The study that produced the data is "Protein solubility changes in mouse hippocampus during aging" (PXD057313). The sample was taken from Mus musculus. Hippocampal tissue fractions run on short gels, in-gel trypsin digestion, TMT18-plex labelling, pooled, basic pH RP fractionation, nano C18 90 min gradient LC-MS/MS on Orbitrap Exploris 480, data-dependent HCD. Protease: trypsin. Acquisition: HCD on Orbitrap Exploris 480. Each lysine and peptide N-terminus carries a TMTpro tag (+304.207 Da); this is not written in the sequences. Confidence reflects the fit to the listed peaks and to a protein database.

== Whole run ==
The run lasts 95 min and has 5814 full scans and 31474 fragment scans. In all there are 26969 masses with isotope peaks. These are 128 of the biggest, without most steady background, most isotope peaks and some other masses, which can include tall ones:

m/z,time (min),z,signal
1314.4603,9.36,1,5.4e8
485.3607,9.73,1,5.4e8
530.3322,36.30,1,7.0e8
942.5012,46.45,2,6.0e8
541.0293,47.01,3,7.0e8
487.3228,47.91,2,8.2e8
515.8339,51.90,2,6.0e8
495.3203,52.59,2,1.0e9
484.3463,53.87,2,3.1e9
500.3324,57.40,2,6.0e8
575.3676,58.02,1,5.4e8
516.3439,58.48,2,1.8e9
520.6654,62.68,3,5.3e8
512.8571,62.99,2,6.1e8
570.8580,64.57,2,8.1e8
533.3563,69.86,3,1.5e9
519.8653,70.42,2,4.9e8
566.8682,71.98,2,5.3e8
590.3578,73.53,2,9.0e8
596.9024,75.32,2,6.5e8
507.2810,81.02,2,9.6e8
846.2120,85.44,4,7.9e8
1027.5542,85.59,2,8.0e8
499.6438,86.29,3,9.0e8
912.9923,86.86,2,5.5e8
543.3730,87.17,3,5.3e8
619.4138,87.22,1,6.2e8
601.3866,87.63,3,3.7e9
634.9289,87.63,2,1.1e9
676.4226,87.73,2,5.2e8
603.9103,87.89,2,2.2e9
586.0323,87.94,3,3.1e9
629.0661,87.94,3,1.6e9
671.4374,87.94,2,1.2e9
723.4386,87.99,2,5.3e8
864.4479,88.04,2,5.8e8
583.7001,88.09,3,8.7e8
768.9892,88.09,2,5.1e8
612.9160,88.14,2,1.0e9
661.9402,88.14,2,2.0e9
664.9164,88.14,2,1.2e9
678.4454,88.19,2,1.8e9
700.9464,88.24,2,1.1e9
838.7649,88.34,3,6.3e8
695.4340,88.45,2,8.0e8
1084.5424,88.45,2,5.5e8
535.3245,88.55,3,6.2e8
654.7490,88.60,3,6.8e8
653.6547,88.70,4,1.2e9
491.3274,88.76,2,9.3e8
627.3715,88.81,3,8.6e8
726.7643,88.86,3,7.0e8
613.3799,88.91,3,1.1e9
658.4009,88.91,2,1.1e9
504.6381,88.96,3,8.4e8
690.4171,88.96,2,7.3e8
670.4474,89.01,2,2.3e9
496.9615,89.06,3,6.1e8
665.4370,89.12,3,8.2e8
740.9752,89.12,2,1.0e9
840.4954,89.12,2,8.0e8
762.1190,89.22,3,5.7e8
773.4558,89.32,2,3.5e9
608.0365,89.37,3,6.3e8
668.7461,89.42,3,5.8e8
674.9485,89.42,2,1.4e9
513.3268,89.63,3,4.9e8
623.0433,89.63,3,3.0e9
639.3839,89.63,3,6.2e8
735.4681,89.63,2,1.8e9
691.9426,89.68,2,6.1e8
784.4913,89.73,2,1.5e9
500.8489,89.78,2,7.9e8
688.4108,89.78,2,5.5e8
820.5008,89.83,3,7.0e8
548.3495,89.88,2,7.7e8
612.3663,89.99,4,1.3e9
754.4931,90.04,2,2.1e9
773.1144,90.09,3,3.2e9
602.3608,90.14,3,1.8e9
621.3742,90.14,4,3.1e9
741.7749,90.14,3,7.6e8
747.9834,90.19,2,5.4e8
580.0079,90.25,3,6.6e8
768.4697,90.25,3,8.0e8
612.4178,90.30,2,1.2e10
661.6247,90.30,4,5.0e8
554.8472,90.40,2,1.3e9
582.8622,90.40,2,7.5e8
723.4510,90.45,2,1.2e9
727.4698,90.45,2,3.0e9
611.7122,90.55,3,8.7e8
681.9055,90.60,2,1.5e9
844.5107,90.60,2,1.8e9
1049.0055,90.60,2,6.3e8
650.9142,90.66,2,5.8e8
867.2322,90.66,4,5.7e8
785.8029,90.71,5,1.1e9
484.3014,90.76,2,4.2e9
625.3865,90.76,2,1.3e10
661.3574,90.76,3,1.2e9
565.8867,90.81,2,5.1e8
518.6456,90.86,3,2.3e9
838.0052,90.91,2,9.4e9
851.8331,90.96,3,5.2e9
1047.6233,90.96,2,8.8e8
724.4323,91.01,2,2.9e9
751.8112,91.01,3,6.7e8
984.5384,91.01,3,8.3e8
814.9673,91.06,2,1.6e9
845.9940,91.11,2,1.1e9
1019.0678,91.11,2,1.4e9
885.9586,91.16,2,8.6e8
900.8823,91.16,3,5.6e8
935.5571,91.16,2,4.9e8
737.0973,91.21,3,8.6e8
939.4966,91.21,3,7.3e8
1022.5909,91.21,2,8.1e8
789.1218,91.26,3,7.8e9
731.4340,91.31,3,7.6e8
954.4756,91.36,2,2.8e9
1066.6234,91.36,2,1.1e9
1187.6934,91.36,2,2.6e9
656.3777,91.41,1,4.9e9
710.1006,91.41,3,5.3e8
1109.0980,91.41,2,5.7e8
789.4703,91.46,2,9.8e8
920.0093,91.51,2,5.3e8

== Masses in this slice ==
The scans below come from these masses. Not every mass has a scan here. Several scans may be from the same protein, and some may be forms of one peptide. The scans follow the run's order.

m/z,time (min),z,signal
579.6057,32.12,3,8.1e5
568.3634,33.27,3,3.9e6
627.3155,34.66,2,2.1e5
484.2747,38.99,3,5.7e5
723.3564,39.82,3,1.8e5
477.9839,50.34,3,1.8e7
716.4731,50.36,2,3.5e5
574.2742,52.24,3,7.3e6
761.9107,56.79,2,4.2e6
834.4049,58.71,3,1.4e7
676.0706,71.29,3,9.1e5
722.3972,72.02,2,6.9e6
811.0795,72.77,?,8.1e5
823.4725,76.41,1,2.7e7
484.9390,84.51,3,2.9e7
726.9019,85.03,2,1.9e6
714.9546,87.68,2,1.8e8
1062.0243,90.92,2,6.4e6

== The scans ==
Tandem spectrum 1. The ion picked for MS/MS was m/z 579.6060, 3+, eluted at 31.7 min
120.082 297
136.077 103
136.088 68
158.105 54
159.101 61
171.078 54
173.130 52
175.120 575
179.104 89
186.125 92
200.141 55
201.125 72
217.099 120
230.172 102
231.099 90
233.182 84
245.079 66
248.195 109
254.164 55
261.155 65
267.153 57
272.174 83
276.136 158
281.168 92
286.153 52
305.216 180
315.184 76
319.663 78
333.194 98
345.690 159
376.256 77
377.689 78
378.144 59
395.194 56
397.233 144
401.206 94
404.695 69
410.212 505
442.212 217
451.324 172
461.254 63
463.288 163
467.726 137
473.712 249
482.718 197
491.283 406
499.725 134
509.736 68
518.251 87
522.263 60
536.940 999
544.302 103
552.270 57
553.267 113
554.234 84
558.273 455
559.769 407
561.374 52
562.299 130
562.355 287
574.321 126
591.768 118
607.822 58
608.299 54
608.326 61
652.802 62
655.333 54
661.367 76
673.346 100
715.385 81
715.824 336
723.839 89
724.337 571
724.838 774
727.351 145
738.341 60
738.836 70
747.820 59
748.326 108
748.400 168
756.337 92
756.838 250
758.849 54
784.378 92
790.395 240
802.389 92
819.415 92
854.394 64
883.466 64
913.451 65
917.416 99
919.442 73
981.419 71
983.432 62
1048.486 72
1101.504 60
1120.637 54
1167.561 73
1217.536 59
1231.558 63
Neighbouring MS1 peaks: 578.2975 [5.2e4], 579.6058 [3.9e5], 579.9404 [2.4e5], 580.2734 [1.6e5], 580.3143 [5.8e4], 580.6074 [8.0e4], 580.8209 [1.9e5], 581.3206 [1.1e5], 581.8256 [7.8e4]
Assignment: ADM[+15.9949]TDEEFM[+15.9949]RR, probability 99%
Source protein: Protein bassoon (Bsn, O88737)
Assignments: 175.120 [y1], 377.689 [y5^2+], 442.212 [y6^2+], 499.725 [y7^2+], 376.256 [b1], 491.283 [b2], 854.394 [b5], 983.432 [b6], 608.299 [y4-NH3], 345.690 [y5-CH4SO^2+], 819.415 [y6-CH4SO], 410.212 [y6-CH4SO^2+], 981.419 [y7-NH3], 467.726 [y7-CH4SO^2+], 574.321 [b3-CH4SO], 790.395 [b5-CH4SO], 919.442 [b6-CH4SO], 1048.486 [b7-CH4SO], 463.288 [a2], 558.273 [parent-CH4SO^3+], 120.082 [imm. F], 305.216 [whole tag]

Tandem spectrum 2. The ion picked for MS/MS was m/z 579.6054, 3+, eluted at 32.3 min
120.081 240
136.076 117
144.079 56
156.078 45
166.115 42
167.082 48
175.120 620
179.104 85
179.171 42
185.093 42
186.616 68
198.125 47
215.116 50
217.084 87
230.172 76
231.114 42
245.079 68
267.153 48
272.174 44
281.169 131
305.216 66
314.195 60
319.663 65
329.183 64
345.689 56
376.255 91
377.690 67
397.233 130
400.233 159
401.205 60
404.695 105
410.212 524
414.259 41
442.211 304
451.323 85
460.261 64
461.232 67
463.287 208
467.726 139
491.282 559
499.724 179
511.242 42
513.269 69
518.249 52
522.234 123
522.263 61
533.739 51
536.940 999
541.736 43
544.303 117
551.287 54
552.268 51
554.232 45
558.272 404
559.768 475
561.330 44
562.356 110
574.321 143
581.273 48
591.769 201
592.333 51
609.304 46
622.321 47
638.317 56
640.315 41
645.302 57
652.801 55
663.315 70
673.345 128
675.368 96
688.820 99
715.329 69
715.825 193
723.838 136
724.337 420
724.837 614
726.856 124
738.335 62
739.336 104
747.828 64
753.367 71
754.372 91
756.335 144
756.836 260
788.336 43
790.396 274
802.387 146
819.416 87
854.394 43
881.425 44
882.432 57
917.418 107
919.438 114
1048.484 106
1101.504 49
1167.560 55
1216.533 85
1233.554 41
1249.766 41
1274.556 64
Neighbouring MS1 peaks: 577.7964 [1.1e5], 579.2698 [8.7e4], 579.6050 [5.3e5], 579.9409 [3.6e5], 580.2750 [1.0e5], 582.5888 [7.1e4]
Same precursor as scan 1. Recurring here: scan 1's b1, b2, b5, y1, y5^2+, y6^2+ and y7^2+.
Assignment: ADM[+15.9949]TDEEFM[+15.9949]RR, probability 99%
Source protein: Protein bassoon (Bsn, O88737)
Assignments: 175.120 [y1], 166.115 [y2^2+], 754.372 [y5], 377.690 [y5^2+], 442.211 [y6^2+], 499.724 [y7^2+], 376.255 [b1], 491.282 [b2], 638.317 [b3], 854.394 [b5], 314.195 [y2-NH3], 414.259 [y3-CH4SO], 461.232 [y3-NH3], 561.330 [y4-CH4SO], 345.689 [y5-CH4SO^2+], 819.416 [y6-CH4SO], 410.212 [y6-CH4SO^2+], 467.726 [y7-CH4SO^2+], 541.736 [y8-NH3^2+], 574.321 [b3-CH4SO], 675.368 [b4-CH4SO], 790.396 [b5-CH4SO], 919.438 [b6-CH4SO], 1048.484 [b7-CH4SO], 463.287 [a2], 558.272 [parent-CH4SO^3+], 120.081 [imm. F], 305.216 [whole tag]

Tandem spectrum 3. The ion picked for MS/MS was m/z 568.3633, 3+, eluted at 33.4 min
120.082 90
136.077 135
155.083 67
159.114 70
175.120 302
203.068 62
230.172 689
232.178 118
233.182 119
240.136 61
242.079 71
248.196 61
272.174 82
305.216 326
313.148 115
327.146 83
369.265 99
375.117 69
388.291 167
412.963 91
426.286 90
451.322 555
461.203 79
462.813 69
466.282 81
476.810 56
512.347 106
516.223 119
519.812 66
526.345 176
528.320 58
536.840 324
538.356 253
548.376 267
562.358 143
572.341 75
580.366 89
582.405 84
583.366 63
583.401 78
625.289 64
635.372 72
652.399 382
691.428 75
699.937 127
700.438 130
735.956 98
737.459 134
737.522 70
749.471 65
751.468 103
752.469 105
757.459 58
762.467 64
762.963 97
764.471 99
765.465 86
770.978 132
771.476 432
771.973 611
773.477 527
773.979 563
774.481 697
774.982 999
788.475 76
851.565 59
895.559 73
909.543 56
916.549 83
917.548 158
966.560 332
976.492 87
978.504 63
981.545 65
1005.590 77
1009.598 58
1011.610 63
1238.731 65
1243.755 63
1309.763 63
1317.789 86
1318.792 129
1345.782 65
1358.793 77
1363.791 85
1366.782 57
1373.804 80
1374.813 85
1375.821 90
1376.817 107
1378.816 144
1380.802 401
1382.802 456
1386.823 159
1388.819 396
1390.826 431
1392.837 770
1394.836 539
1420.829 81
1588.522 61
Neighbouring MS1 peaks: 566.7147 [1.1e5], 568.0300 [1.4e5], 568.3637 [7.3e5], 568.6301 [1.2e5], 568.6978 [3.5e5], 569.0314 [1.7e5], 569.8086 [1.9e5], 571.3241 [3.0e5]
Assignment: KGGTVNSK, probability 90%
Source protein: BTB/POZ domain-containing protein 8 (Btbd8, D3YUB6)
Assignments: 451.322 [y1], 538.356 [y2], 652.399 [y3], 751.468 [y4], 909.543 [y6], 966.560 [y7], 737.522 [b1], 369.265 [b1^2+], 851.565 [b3], 426.286 [b3^2+], 476.810 [b4^2+], 526.345 [b5^2+], 583.366 [b6^2+], 635.372 [y3-NH3], 562.358 [parent-H2O^3+], 305.216 [whole tag]

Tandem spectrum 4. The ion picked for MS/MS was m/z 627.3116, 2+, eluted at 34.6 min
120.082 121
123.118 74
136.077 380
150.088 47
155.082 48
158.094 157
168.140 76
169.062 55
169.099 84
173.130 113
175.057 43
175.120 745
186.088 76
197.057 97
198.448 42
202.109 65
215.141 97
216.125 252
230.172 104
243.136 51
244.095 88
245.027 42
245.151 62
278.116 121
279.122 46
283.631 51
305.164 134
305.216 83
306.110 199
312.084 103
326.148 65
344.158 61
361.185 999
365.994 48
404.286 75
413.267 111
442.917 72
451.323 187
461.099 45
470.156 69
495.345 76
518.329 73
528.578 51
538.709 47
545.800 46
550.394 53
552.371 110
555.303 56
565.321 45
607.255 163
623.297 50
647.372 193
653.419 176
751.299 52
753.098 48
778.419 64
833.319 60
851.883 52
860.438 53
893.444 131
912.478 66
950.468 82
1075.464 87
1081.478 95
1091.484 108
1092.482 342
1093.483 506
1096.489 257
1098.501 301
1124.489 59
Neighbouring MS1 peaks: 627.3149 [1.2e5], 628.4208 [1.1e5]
Assignment: VNEMDGER, probability 99%
Source protein: Liprin-beta-1 (Ppfibp1, Q8C8U0)
Assignments: 175.120 [y1], 361.185 [y3], 607.255 [y5], 404.286 [b1], 518.329 [b2], 647.372 [b3], 778.419 [b4], 893.444 [b5], 950.468 [b6], 158.094 [y1-NH3], 344.158 [y3-NH3], 833.319 [y7-NH3], 305.216 [whole tag]

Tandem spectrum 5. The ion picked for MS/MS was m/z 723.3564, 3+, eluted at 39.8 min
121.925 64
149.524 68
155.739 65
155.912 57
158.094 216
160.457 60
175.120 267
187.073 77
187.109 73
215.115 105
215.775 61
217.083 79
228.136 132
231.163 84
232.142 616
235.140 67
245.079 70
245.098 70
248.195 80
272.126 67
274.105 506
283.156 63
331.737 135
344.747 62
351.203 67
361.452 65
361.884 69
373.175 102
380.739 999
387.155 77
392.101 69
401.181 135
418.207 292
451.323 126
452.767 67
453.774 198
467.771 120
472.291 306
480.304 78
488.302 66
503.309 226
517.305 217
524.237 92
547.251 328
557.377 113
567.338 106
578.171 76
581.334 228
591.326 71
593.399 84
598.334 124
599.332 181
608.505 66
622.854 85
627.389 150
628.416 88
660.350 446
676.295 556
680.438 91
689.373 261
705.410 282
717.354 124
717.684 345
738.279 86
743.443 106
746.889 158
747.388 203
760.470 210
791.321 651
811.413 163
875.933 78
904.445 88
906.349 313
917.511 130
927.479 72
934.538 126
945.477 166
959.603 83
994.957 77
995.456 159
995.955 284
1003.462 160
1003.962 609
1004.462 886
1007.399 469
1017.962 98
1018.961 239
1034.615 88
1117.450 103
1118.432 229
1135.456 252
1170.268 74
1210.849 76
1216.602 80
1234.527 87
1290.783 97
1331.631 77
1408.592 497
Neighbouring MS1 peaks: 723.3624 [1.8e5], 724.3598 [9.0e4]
Assignment: RIADSSVQTDDEEGEGR, probability 99%
Source protein: Protein bassoon (Bsn, O88737)
Assignments: 175.120 [y1], 232.142 [y2], 418.207 [y4], 547.251 [y5], 676.295 [y6], 791.321 [y7], 906.349 [y8], 1007.399 [y9], 1135.456 [y10], 1234.527 [y11], 1408.592 [y13], 231.163 [b1^2+], 760.470 [b4], 380.739 [b4^2+], 934.538 [b6], 467.771 [b6^2+], 517.305 [b7^2+], 581.334 [b8^2+], 689.373 [b10^2+], 746.889 [b11^2+], 811.413 [b12^2+], 875.933 [b13^2+], 904.445 [b14^2+], 158.094 [y1-NH3], 215.115 [y2-NH3], 401.181 [y4-NH3], 1117.450 [y10-H2O], 1118.432 [y10-NH3], 557.377 [b2-NH3], 628.416 [b3-NH3], 743.443 [b4-NH3], 917.511 [b6-NH3], 622.854 [b9-H2O^2+], 717.354 [parent-H2O^3+], 717.684 [parent-NH3^3+], 187.073 [AD internal], 187.109 [SV internal], 217.083 [TD internal], 228.136 [VQ internal], 245.079 [DE internal], 274.105 [ADS internal], 747.388 [b11^2+ M+1]

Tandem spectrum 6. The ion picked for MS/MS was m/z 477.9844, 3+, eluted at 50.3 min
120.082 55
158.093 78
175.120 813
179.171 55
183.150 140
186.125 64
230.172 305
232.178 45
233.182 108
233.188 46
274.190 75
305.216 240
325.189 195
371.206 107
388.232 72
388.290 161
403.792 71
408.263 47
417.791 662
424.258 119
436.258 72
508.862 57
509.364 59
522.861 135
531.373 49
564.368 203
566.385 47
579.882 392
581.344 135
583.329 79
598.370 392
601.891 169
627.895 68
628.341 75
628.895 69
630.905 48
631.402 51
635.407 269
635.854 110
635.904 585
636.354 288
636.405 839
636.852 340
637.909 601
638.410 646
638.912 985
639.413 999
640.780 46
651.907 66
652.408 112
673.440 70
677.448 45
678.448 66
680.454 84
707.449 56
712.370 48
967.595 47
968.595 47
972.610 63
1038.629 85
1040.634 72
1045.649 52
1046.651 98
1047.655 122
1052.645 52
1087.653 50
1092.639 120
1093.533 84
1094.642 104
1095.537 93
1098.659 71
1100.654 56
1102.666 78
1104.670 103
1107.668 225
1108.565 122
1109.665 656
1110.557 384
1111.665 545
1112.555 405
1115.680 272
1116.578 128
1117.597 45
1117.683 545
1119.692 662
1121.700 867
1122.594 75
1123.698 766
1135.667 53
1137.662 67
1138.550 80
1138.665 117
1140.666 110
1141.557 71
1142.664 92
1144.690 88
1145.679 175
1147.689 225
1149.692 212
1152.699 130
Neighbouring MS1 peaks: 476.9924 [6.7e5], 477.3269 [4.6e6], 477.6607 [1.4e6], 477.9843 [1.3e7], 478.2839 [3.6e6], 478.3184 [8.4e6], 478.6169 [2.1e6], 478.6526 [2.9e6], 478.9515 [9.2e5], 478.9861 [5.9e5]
Assignment: PKPINVR, probability 85%; alternatively something unlisted, probability 15%
Source protein: Radixin (Rdx, P26043) (or a close relative)
Assignments: 175.120 [y1], 274.190 [y2], 388.232 [y3], 598.370 [y5], 417.791 [b2^2+], 522.861 [b4^2+], 579.882 [b5^2+], 158.093 [y1-NH3], 371.206 [y3-NH3], 581.344 [y5-NH3], 305.216 [whole tag]

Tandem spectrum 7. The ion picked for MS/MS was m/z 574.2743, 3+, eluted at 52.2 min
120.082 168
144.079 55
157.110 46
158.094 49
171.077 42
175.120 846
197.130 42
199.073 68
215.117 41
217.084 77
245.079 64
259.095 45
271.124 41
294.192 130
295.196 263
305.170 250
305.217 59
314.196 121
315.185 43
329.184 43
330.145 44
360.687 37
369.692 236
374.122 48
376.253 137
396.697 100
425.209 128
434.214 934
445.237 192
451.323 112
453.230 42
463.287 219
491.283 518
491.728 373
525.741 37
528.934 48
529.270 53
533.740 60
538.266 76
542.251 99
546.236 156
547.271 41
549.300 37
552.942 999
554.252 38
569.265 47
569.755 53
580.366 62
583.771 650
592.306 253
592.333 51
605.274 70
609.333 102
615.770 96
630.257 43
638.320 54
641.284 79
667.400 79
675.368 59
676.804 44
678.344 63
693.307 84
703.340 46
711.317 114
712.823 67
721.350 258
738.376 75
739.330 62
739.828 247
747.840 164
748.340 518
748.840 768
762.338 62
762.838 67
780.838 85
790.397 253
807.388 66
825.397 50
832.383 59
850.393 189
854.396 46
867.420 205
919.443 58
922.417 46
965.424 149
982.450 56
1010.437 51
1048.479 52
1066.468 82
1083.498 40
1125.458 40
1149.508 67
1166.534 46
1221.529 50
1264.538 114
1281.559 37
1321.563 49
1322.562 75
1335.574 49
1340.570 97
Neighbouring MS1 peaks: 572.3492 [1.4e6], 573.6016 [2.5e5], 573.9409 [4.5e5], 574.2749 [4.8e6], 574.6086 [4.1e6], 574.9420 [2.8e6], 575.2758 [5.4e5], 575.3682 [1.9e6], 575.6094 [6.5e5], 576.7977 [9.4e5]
Against scan 2, the neutral mass is about 15.99 Da lighter. Recurring here: scan 2's b1, b2, b3, b5 and y1. Moved by the same mass, divided by the ion's charge: scan 2's y5 to 738.376, y5^2+ to 369.692, y6^2+ to 434.214, y7^2+ to 491.728.
Assignment: ADM[+15.9949]TDEEFMRR, probability 99%
Source protein: Protein bassoon (Bsn, O88737)
Assignments: 175.120 [y1], 609.333 [y4], 305.170 [y4^2+], 738.376 [y5], 369.692 [y5^2+], 867.420 [y6], 434.214 [y6^2+], 982.450 [y7], 491.728 [y7^2+], 1083.498 [y8], 542.251 [y8^2+], 615.770 [y9^2+], 376.253 [b1], 491.283 [b2], 638.320 [b3], 854.396 [b5], 157.110 [y1-H2O], 158.094 [y1-NH3], 314.196 [y2-NH3], 445.237 [y3-NH3], 592.306 [y4-NH3], 360.687 [y5-H2O^2+], 850.393 [y6-NH3], 425.209 [y6-H2O^2+], 1066.468 [y8-NH3], 533.740 [y8-NH3^2+], 1166.534 [y9-CH4SO], 583.771 [y9-CH4SO^2+], 1281.559 [y10-CH4SO], 675.368 [b4-CH4SO], 721.350 [b4-H2O], 790.397 [b5-CH4SO], 919.443 [b6-CH4SO], 965.424 [b6-H2O], 1048.479 [b7-CH4SO], 463.287 [a2], 552.942 [parent-CH4SO^3+], 199.073 [TD-H2O internal], 217.084 [TD internal], 245.079 [DE internal], 259.095 [EE internal], 374.122 [DEE internal], 120.082 [imm. F], 305.217 [whole tag]

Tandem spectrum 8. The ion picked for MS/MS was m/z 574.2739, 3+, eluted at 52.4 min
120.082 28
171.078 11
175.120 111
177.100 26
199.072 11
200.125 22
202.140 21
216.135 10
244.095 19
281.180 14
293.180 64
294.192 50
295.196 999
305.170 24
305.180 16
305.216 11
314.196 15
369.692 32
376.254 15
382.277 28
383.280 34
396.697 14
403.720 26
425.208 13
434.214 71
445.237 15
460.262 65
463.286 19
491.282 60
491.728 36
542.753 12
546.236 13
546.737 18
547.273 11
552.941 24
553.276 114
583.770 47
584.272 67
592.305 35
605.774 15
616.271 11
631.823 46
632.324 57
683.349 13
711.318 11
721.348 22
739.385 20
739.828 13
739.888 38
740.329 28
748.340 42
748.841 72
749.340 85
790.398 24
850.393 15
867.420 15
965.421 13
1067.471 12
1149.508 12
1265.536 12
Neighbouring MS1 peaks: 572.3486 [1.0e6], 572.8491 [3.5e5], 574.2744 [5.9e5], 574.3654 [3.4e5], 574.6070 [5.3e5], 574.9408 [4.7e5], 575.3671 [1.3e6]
The same precursor as scan 7 and at about the same time. Recurring here: that scan's b1, b2, y1, y4^2+, y5^2+, y6, y6^2+ and y7^2+.
Assignment: ADM[+15.9949]TDEEFMRR, probability 99%
Source protein: Protein bassoon (Bsn, O88737)
Assignments: 175.120 [y1], 305.170 [y4^2+], 369.692 [y5^2+], 867.420 [y6], 434.214 [y6^2+], 491.728 [y7^2+], 376.254 [b1], 491.282 [b2], 314.196 [y2-NH3], 445.237 [y3-NH3], 592.305 [y4-NH3], 850.393 [y6-NH3], 425.208 [y6-H2O^2+], 790.398 [b5-CH4SO], 965.421 [b6-H2O], 463.286 [a2], 552.941 [parent-CH4SO^3+], 120.082 [imm. F], 305.216 [whole tag]

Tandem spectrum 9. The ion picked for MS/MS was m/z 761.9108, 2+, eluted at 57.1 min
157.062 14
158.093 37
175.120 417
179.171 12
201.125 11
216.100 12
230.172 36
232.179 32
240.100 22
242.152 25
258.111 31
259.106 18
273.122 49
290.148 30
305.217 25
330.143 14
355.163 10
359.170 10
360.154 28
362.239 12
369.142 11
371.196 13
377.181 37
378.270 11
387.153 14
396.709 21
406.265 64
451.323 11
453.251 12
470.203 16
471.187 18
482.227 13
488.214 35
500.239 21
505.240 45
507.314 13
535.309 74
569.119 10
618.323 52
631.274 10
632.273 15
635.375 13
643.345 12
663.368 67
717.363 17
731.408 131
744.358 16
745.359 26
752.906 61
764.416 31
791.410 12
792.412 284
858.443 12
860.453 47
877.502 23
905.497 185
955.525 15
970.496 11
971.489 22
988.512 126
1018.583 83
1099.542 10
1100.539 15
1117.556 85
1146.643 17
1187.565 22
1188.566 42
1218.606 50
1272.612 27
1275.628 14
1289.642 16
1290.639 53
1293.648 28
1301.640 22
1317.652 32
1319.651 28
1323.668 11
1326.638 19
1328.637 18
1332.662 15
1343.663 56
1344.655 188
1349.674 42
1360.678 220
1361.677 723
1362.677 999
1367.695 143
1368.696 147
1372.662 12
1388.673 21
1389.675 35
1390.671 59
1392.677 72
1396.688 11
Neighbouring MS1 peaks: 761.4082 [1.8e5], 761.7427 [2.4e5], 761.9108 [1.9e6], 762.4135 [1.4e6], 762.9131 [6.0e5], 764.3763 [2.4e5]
Assignment: TEQEIIQSDR, probability 99%
Source protein: Tuftelin-interacting protein 11 (Tfip11, Q9ERA6)
Assignments: 175.120 [y1], 290.148 [y2], 377.181 [y3], 505.240 [y4], 618.323 [y5], 731.408 [y6], 860.453 [y7], 988.512 [y8], 1117.556 [y9], 406.265 [b1], 535.309 [b2], 663.368 [b3], 792.412 [b4], 905.497 [b5], 1018.583 [b6], 1146.643 [b7], 158.093 [y1-NH3], 273.122 [y2-NH3], 359.170 [y3-H2O], 360.154 [y3-NH3], 488.214 [y4-NH3], 970.496 [y8-H2O], 971.489 [y8-NH3], 1099.542 [y9-H2O], 1100.539 [y9-NH3], 378.270 [a1], 507.314 [a2], 635.375 [a3], 764.416 [a4], 877.502 [a5], 752.906 [parent-H2O^2+], 369.142 [EQE-H2O internal], 371.196 [QEI internal], 387.153 [EQE internal], 500.239 [EQEI internal], 305.217 [whole tag]

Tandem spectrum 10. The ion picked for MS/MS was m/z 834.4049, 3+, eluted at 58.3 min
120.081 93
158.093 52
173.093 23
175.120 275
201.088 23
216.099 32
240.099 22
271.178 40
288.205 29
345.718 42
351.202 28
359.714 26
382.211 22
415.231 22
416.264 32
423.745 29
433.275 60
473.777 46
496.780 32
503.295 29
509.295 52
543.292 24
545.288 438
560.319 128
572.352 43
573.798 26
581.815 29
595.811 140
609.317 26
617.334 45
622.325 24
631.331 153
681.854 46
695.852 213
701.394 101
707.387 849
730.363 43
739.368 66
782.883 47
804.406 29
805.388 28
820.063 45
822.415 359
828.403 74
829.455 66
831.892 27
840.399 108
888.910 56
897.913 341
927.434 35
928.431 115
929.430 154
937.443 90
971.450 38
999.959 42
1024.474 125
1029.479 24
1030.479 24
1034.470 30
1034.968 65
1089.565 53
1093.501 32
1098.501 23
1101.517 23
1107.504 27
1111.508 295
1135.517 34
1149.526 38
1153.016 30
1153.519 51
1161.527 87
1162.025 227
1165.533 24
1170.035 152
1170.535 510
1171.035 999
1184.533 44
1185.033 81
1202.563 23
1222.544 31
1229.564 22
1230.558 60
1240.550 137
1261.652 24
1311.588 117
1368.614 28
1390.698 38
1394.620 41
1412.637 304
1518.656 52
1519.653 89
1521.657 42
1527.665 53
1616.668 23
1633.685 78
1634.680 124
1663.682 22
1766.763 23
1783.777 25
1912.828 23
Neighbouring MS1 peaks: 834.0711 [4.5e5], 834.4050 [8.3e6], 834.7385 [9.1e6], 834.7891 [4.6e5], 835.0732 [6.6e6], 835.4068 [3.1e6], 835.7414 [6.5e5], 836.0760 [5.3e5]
Assignment: QREQQDTAESSDDFGSQLR, probability 99%
Source protein: Protein bassoon (Bsn, O88737)
Assignments: 175.120 [y1], 288.205 [y2], 416.264 [y3], 503.295 [y4], 560.319 [y5], 707.387 [y6], 822.415 [y7], 937.443 [y8], 1024.474 [y9], 1111.508 [y10], 1240.550 [y11], 1311.588 [y12], 1412.637 [y13], 1527.665 [y14], 1783.777 [y16], 1912.828 [y17], 1034.968 [y18^2+], 433.275 [b1], 359.714 [b3^2+], 423.745 [b4^2+], 1089.565 [b6], 545.288 [b6^2+], 595.811 [b7^2+], 1261.652 [b8], 631.331 [b8^2+], 1390.698 [b9], 695.852 [b9^2+], 739.368 [b10^2+], 782.883 [b11^2+], 840.399 [b12^2+], 897.913 [b13^2+], 971.450 [b14^2+], 999.959 [b15^2+], 1107.504 [b17^2+], 158.093 [y1-NH3], 271.178 [y2-NH3], 543.292 [y5-NH3], 804.406 [y7-H2O], 805.388 [y7-NH3], 1093.501 [y10-H2O], 1222.544 [y11-H2O], 1394.620 [y13-H2O], 1766.763 [y16-NH3], 572.352 [b2-NH3], 701.394 [b3-NH3], 351.202 [b3-NH3^2+], 829.455 [b4-NH3], 415.231 [b4-NH3^2+], 622.325 [b8-H2O^2+], 730.363 [b10-H2O^2+], 831.892 [b12-NH3^2+], 888.910 [b13-H2O^2+], 1034.470 [b16-H2O^2+], 1098.501 [b17-H2O^2+], 828.403 [parent-H2O^3+], 173.093 [TA internal], 201.088 [AE internal], 216.099 [SQ internal], 120.081 [imm. F]

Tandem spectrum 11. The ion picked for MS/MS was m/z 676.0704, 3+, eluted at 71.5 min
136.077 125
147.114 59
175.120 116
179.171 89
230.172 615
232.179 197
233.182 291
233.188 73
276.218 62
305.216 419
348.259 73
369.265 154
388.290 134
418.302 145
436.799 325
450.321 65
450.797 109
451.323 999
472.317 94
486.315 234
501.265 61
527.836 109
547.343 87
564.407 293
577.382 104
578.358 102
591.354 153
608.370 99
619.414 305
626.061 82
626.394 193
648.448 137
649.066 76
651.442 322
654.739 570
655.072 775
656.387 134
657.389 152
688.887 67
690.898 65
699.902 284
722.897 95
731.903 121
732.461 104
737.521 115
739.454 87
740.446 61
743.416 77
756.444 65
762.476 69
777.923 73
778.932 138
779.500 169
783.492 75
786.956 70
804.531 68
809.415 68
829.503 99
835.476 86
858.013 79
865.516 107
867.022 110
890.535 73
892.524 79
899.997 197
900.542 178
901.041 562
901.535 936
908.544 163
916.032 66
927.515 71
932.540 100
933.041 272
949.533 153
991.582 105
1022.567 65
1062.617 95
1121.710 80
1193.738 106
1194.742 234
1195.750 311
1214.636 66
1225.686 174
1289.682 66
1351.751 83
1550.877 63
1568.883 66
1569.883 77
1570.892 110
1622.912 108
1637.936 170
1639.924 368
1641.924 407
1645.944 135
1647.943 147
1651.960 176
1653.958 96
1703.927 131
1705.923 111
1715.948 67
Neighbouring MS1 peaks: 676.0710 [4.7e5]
Assignment: KYAM[+15.9949]EQSIK, probability 99%
Source protein: Poly(U)-binding-splicing factor PUF60 (Puf60, Q3UEB3)
Assignments: 451.323 [y1], 564.407 [y2], 651.442 [y3], 779.500 [y4], 908.544 [y5], 1289.682 [y8], 737.521 [b1], 369.265 [b1^2+], 450.797 [b2^2+], 486.315 [b3^2+], 731.903 [b7^2+], 762.476 [y4-NH3], 890.535 [y5-H2O], 991.582 [y6-CH4SO], 1062.617 [y7-CH4SO], 1225.686 [y8-CH4SO], 722.897 [b7-H2O^2+], 654.739 [parent-CH4SO^3+], 136.077 [imm. Y], 305.216 [whole tag], 655.072 [parent-CH4SO^3+ M+1]

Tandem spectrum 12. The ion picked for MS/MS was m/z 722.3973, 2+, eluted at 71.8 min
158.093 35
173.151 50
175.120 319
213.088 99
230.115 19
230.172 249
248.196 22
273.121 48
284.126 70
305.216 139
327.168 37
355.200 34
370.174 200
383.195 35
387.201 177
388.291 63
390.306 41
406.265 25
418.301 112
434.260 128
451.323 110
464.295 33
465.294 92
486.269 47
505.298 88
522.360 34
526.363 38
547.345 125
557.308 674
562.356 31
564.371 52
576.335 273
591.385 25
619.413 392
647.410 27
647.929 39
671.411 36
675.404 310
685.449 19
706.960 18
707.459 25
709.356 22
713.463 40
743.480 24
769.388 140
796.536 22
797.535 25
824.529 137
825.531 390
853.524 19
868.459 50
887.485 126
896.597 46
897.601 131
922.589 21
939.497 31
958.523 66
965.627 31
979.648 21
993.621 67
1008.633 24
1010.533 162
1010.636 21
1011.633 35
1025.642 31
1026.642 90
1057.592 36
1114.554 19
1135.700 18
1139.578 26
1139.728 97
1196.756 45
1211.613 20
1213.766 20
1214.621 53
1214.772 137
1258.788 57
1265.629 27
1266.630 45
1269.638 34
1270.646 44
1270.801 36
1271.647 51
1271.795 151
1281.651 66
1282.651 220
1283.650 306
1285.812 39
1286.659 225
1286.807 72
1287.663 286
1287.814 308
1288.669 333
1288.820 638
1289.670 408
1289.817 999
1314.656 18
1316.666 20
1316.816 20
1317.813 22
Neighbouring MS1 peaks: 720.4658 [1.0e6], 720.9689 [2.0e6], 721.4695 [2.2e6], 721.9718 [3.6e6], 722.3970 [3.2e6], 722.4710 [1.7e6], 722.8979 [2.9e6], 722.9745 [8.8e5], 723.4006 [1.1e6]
Assignment: EAAVPDAVPDR, probability 99%
Source protein: Band 4.1-like protein 2 (Epb41l2, O70318)
Assignments: 175.120 [y1], 387.201 [y3], 486.269 [y4], 557.308 [y5], 769.388 [y7], 868.459 [y8], 939.497 [y9], 1010.533 [y10], 434.260 [b1], 505.298 [b2], 576.335 [b3], 675.404 [b4], 887.485 [b6], 958.523 [b7], 1057.592 [b8], 158.093 [y1-NH3], 273.121 [y2-NH3], 370.174 [y3-NH3], 406.265 [a1], 647.410 [a4], 284.126 [PDA internal], 383.195 [AVPD internal], 305.216 [whole tag]

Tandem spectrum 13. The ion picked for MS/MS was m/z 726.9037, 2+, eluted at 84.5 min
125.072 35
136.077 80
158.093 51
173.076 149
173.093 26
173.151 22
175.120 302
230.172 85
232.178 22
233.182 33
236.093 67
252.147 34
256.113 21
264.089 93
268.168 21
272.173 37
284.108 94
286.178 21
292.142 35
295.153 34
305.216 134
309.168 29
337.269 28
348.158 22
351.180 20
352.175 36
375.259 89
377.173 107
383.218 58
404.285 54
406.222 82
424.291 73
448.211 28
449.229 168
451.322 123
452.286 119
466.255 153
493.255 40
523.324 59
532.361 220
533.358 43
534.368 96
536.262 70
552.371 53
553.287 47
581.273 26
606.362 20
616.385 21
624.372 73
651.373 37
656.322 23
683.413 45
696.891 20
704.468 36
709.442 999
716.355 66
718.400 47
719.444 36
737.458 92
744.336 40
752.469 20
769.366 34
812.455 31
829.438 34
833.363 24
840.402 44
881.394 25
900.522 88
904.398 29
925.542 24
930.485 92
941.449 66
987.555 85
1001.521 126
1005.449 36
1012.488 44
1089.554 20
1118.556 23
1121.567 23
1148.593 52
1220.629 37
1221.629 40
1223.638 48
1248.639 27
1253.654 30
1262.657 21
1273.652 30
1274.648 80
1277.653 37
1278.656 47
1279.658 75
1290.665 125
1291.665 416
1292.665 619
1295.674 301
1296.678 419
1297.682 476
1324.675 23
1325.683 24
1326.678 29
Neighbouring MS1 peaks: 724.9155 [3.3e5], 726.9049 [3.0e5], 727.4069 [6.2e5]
Assignment: FATLYSPGHR, probability 99%
Source protein: Endonuclease domain-containing 1 protein (Endod1, Q8C522)
Assignments: 175.120 [y1], 466.255 [y4], 553.287 [y5], 716.355 [y6], 829.438 [y7], 930.485 [y8], 1001.521 [y9], 452.286 [b1], 523.324 [b2], 624.372 [b3], 737.458 [b4], 900.522 [b5], 987.555 [b6], 158.093 [y1-NH3], 295.153 [y2-NH3], 352.175 [y3-NH3], 449.229 [y4-NH3], 536.262 [y5-NH3], 606.362 [b3-H2O], 719.444 [b4-H2O], 424.291 [a1], 268.168 [ATL-H2O internal], 286.178 [ATL internal], 292.142 [PGH internal], 348.158 [YSP internal], 136.077 [imm. Y], 305.216 [whole tag]

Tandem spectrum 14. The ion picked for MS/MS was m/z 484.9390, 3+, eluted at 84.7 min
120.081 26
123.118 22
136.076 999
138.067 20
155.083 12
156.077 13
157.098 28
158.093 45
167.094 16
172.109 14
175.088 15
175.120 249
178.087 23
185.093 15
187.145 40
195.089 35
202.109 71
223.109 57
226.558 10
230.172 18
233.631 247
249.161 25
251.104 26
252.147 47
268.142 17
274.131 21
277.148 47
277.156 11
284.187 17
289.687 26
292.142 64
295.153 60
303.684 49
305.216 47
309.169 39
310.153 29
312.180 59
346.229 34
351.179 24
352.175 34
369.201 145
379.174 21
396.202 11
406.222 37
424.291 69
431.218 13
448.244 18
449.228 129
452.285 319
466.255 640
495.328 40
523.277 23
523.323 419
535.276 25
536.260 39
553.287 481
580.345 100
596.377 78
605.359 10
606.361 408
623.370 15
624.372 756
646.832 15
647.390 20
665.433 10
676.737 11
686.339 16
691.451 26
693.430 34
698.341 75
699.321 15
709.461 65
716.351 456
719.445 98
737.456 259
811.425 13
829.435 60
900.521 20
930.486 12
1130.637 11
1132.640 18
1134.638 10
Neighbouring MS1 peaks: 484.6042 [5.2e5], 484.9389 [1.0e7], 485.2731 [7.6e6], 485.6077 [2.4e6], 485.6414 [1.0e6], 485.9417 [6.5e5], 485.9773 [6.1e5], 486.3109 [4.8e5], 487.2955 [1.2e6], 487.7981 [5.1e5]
Same neutral mass as scan 13, in a different charge state and at about the same time. Recurring here: scan 13's b4, b5, y1, y4, y5, y6, y7 and y8.
Assignment: FATLYSPGHR, probability 99%
Source protein: Endonuclease domain-containing 1 protein (Endod1, Q8C522)
Assignments: 175.120 [y1], 312.180 [y2], 369.201 [y3], 466.255 [y4], 233.631 [y4^2+], 553.287 [y5], 277.148 [y5^2+], 716.351 [y6], 829.435 [y7], 930.486 [y8], 452.285 [b1], 523.323 [b2], 624.372 [b3], 737.456 [b4], 900.521 [b5], 158.093 [y1-NH3], 295.153 [y2-NH3], 352.175 [y3-NH3], 448.244 [y4-H2O], 449.228 [y4-NH3], 535.276 [y5-H2O], 536.260 [y5-NH3], 268.142 [y5-H2O^2+], 698.341 [y6-H2O], 699.321 [y6-NH3], 811.425 [y7-H2O], 606.361 [b3-H2O], 719.445 [b4-H2O], 424.291 [a1], 495.328 [a2], 596.377 [a3], 709.461 [a4], 155.083 [PG internal], 157.098 [SP-CO internal], 167.094 [GH-CO internal], 185.093 [SP internal], 195.089 [GH internal], 223.109 [YS-CO internal], 249.161 [LY-CO internal], 251.104 [YS internal], 277.156 [LY internal], 292.142 [PGH internal], 379.174 [SPGH internal], 120.081 [imm. F], 136.076 [imm. Y], 305.216 [whole tag]

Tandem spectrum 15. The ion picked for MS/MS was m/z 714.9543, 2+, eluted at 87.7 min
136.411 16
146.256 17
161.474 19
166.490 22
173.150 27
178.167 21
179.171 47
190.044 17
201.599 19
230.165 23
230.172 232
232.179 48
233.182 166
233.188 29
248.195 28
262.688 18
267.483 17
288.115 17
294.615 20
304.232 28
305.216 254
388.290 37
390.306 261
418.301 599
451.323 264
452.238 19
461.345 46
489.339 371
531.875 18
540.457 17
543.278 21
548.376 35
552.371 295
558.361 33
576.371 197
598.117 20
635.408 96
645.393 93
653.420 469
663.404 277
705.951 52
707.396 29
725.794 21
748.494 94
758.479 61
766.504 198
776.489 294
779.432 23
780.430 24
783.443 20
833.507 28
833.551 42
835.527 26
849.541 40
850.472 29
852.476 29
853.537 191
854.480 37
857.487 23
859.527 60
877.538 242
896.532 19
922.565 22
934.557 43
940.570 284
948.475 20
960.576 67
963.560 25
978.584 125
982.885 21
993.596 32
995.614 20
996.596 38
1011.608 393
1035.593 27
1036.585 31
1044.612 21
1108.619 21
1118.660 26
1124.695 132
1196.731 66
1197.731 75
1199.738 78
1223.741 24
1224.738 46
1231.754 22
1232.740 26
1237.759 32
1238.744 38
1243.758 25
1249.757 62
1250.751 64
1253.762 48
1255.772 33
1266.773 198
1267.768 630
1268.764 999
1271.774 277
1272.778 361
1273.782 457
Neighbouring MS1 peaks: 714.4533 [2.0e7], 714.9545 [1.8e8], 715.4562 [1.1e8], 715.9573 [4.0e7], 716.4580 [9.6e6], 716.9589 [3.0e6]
Assignment: LASSLTTK, probability 99%
Source protein: Cytochrome b-c1 complex subunit 2, mitochondrial (Uqcrc2, Q9DB77)
Assignments: 451.323 [y1], 552.371 [y2], 653.420 [y3], 766.504 [y4], 853.537 [y5], 940.570 [y6], 1011.608 [y7], 418.301 [b1], 489.339 [b2], 576.371 [b3], 663.404 [b4], 776.489 [b5], 877.538 [b6], 978.584 [b7], 635.408 [y3-H2O], 748.494 [y4-H2O], 835.527 [y5-H2O], 922.565 [y6-H2O], 993.596 [y7-H2O], 558.361 [b3-H2O], 645.393 [b4-H2O], 758.479 [b5-H2O], 859.527 [b6-H2O], 960.576 [b7-H2O], 390.306 [a1], 461.345 [a2], 548.376 [a3], 849.541 [a6], 705.951 [parent-H2O^2+], 305.216 [whole tag]

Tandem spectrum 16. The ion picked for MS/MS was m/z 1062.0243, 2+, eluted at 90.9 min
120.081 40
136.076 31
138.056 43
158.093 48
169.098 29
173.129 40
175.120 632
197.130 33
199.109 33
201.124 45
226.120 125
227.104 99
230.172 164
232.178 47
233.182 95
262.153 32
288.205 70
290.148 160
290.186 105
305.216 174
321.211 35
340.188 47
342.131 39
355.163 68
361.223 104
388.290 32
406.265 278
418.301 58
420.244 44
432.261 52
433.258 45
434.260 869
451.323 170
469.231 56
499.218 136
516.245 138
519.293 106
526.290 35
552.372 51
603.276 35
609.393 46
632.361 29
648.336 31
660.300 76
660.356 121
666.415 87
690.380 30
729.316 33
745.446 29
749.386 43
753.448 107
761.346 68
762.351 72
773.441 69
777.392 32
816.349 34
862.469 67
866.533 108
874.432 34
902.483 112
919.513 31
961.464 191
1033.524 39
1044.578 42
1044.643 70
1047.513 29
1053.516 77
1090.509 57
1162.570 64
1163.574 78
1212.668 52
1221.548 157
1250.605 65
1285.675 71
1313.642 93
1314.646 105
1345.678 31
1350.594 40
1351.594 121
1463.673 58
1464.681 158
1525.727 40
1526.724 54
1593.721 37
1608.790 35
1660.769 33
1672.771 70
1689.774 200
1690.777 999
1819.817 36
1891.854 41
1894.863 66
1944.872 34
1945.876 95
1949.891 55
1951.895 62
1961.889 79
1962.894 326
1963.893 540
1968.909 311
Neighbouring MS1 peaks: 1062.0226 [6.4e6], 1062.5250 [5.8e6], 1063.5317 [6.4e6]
Assignment: EPELEMESLTGSPEDR, probability 90%
Source protein: Protein bassoon (Bsn, O88737)
Assignments: 175.120 [y1], 290.148 [y2], 516.245 [y4], 603.276 [y5], 660.300 [y6], 761.346 [y7], 874.432 [y8], 961.464 [y9], 1090.509 [y10], 1221.548 [y11], 1350.594 [y12], 1463.673 [y13], 1689.774 [y15], 434.260 [b1], 660.356 [b3], 773.441 [b4], 902.483 [b5], 1033.524 [b6], 1162.570 [b7], 158.093 [y1-NH3], 499.218 [y4-NH3], 406.265 [a1], 632.361 [a3], 745.446 [a4], 340.188 [PEL internal], 342.131 [PED internal], 469.231 [PELE internal], 729.316 [PELEME internal], 305.216 [whole tag], 1163.574 [b7 M+1]

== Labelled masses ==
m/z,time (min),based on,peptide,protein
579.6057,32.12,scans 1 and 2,ADM[+15.9949]TDEEFM[+15.9949]RR,Bsn
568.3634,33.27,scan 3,KGGTVNSK,Btbd8
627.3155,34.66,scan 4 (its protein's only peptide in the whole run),VNEMDGER,Ppfibp1 (rests on one peptide)
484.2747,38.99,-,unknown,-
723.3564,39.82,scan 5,RIADSSVQTDDEEGEGR,Bsn
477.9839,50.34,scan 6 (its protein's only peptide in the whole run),PKPINVR,Rdx (or a close relative) (rests on one peptide)
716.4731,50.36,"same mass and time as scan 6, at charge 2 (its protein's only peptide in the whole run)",PKPINVR,Rdx (or a close relative) (rests on one peptide)
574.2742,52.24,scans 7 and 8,ADM[+15.9949]TDEEFMRR,Bsn
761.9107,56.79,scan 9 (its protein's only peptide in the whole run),TEQEIIQSDR,Tfip11 (rests on one peptide)
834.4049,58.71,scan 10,QREQQDTAESSDDFGSQLR,Bsn
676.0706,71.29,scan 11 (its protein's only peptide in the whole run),KYAM[+15.9949]EQSIK,Puf60 (rests on one peptide)
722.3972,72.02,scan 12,EAAVPDAVPDR,Epb41l2
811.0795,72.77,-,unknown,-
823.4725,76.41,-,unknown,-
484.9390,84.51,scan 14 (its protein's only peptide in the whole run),FATLYSPGHR,Endod1 (rests on one peptide)
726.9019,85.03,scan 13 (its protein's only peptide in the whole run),FATLYSPGHR,Endod1 (rests on one peptide)
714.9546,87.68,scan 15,LASSLTTK,Uqcrc2
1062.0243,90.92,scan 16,EPELEMESLTGSPEDR,Bsn

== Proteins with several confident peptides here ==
- Scans 1, 2, 5, 7, 8, 10 and 16: 4 peptides of Protein bassoon (Bsn, O88737). These scans cover residues 808-826, 849-859, 969-984 and 2587-2603 of its 3942 residues.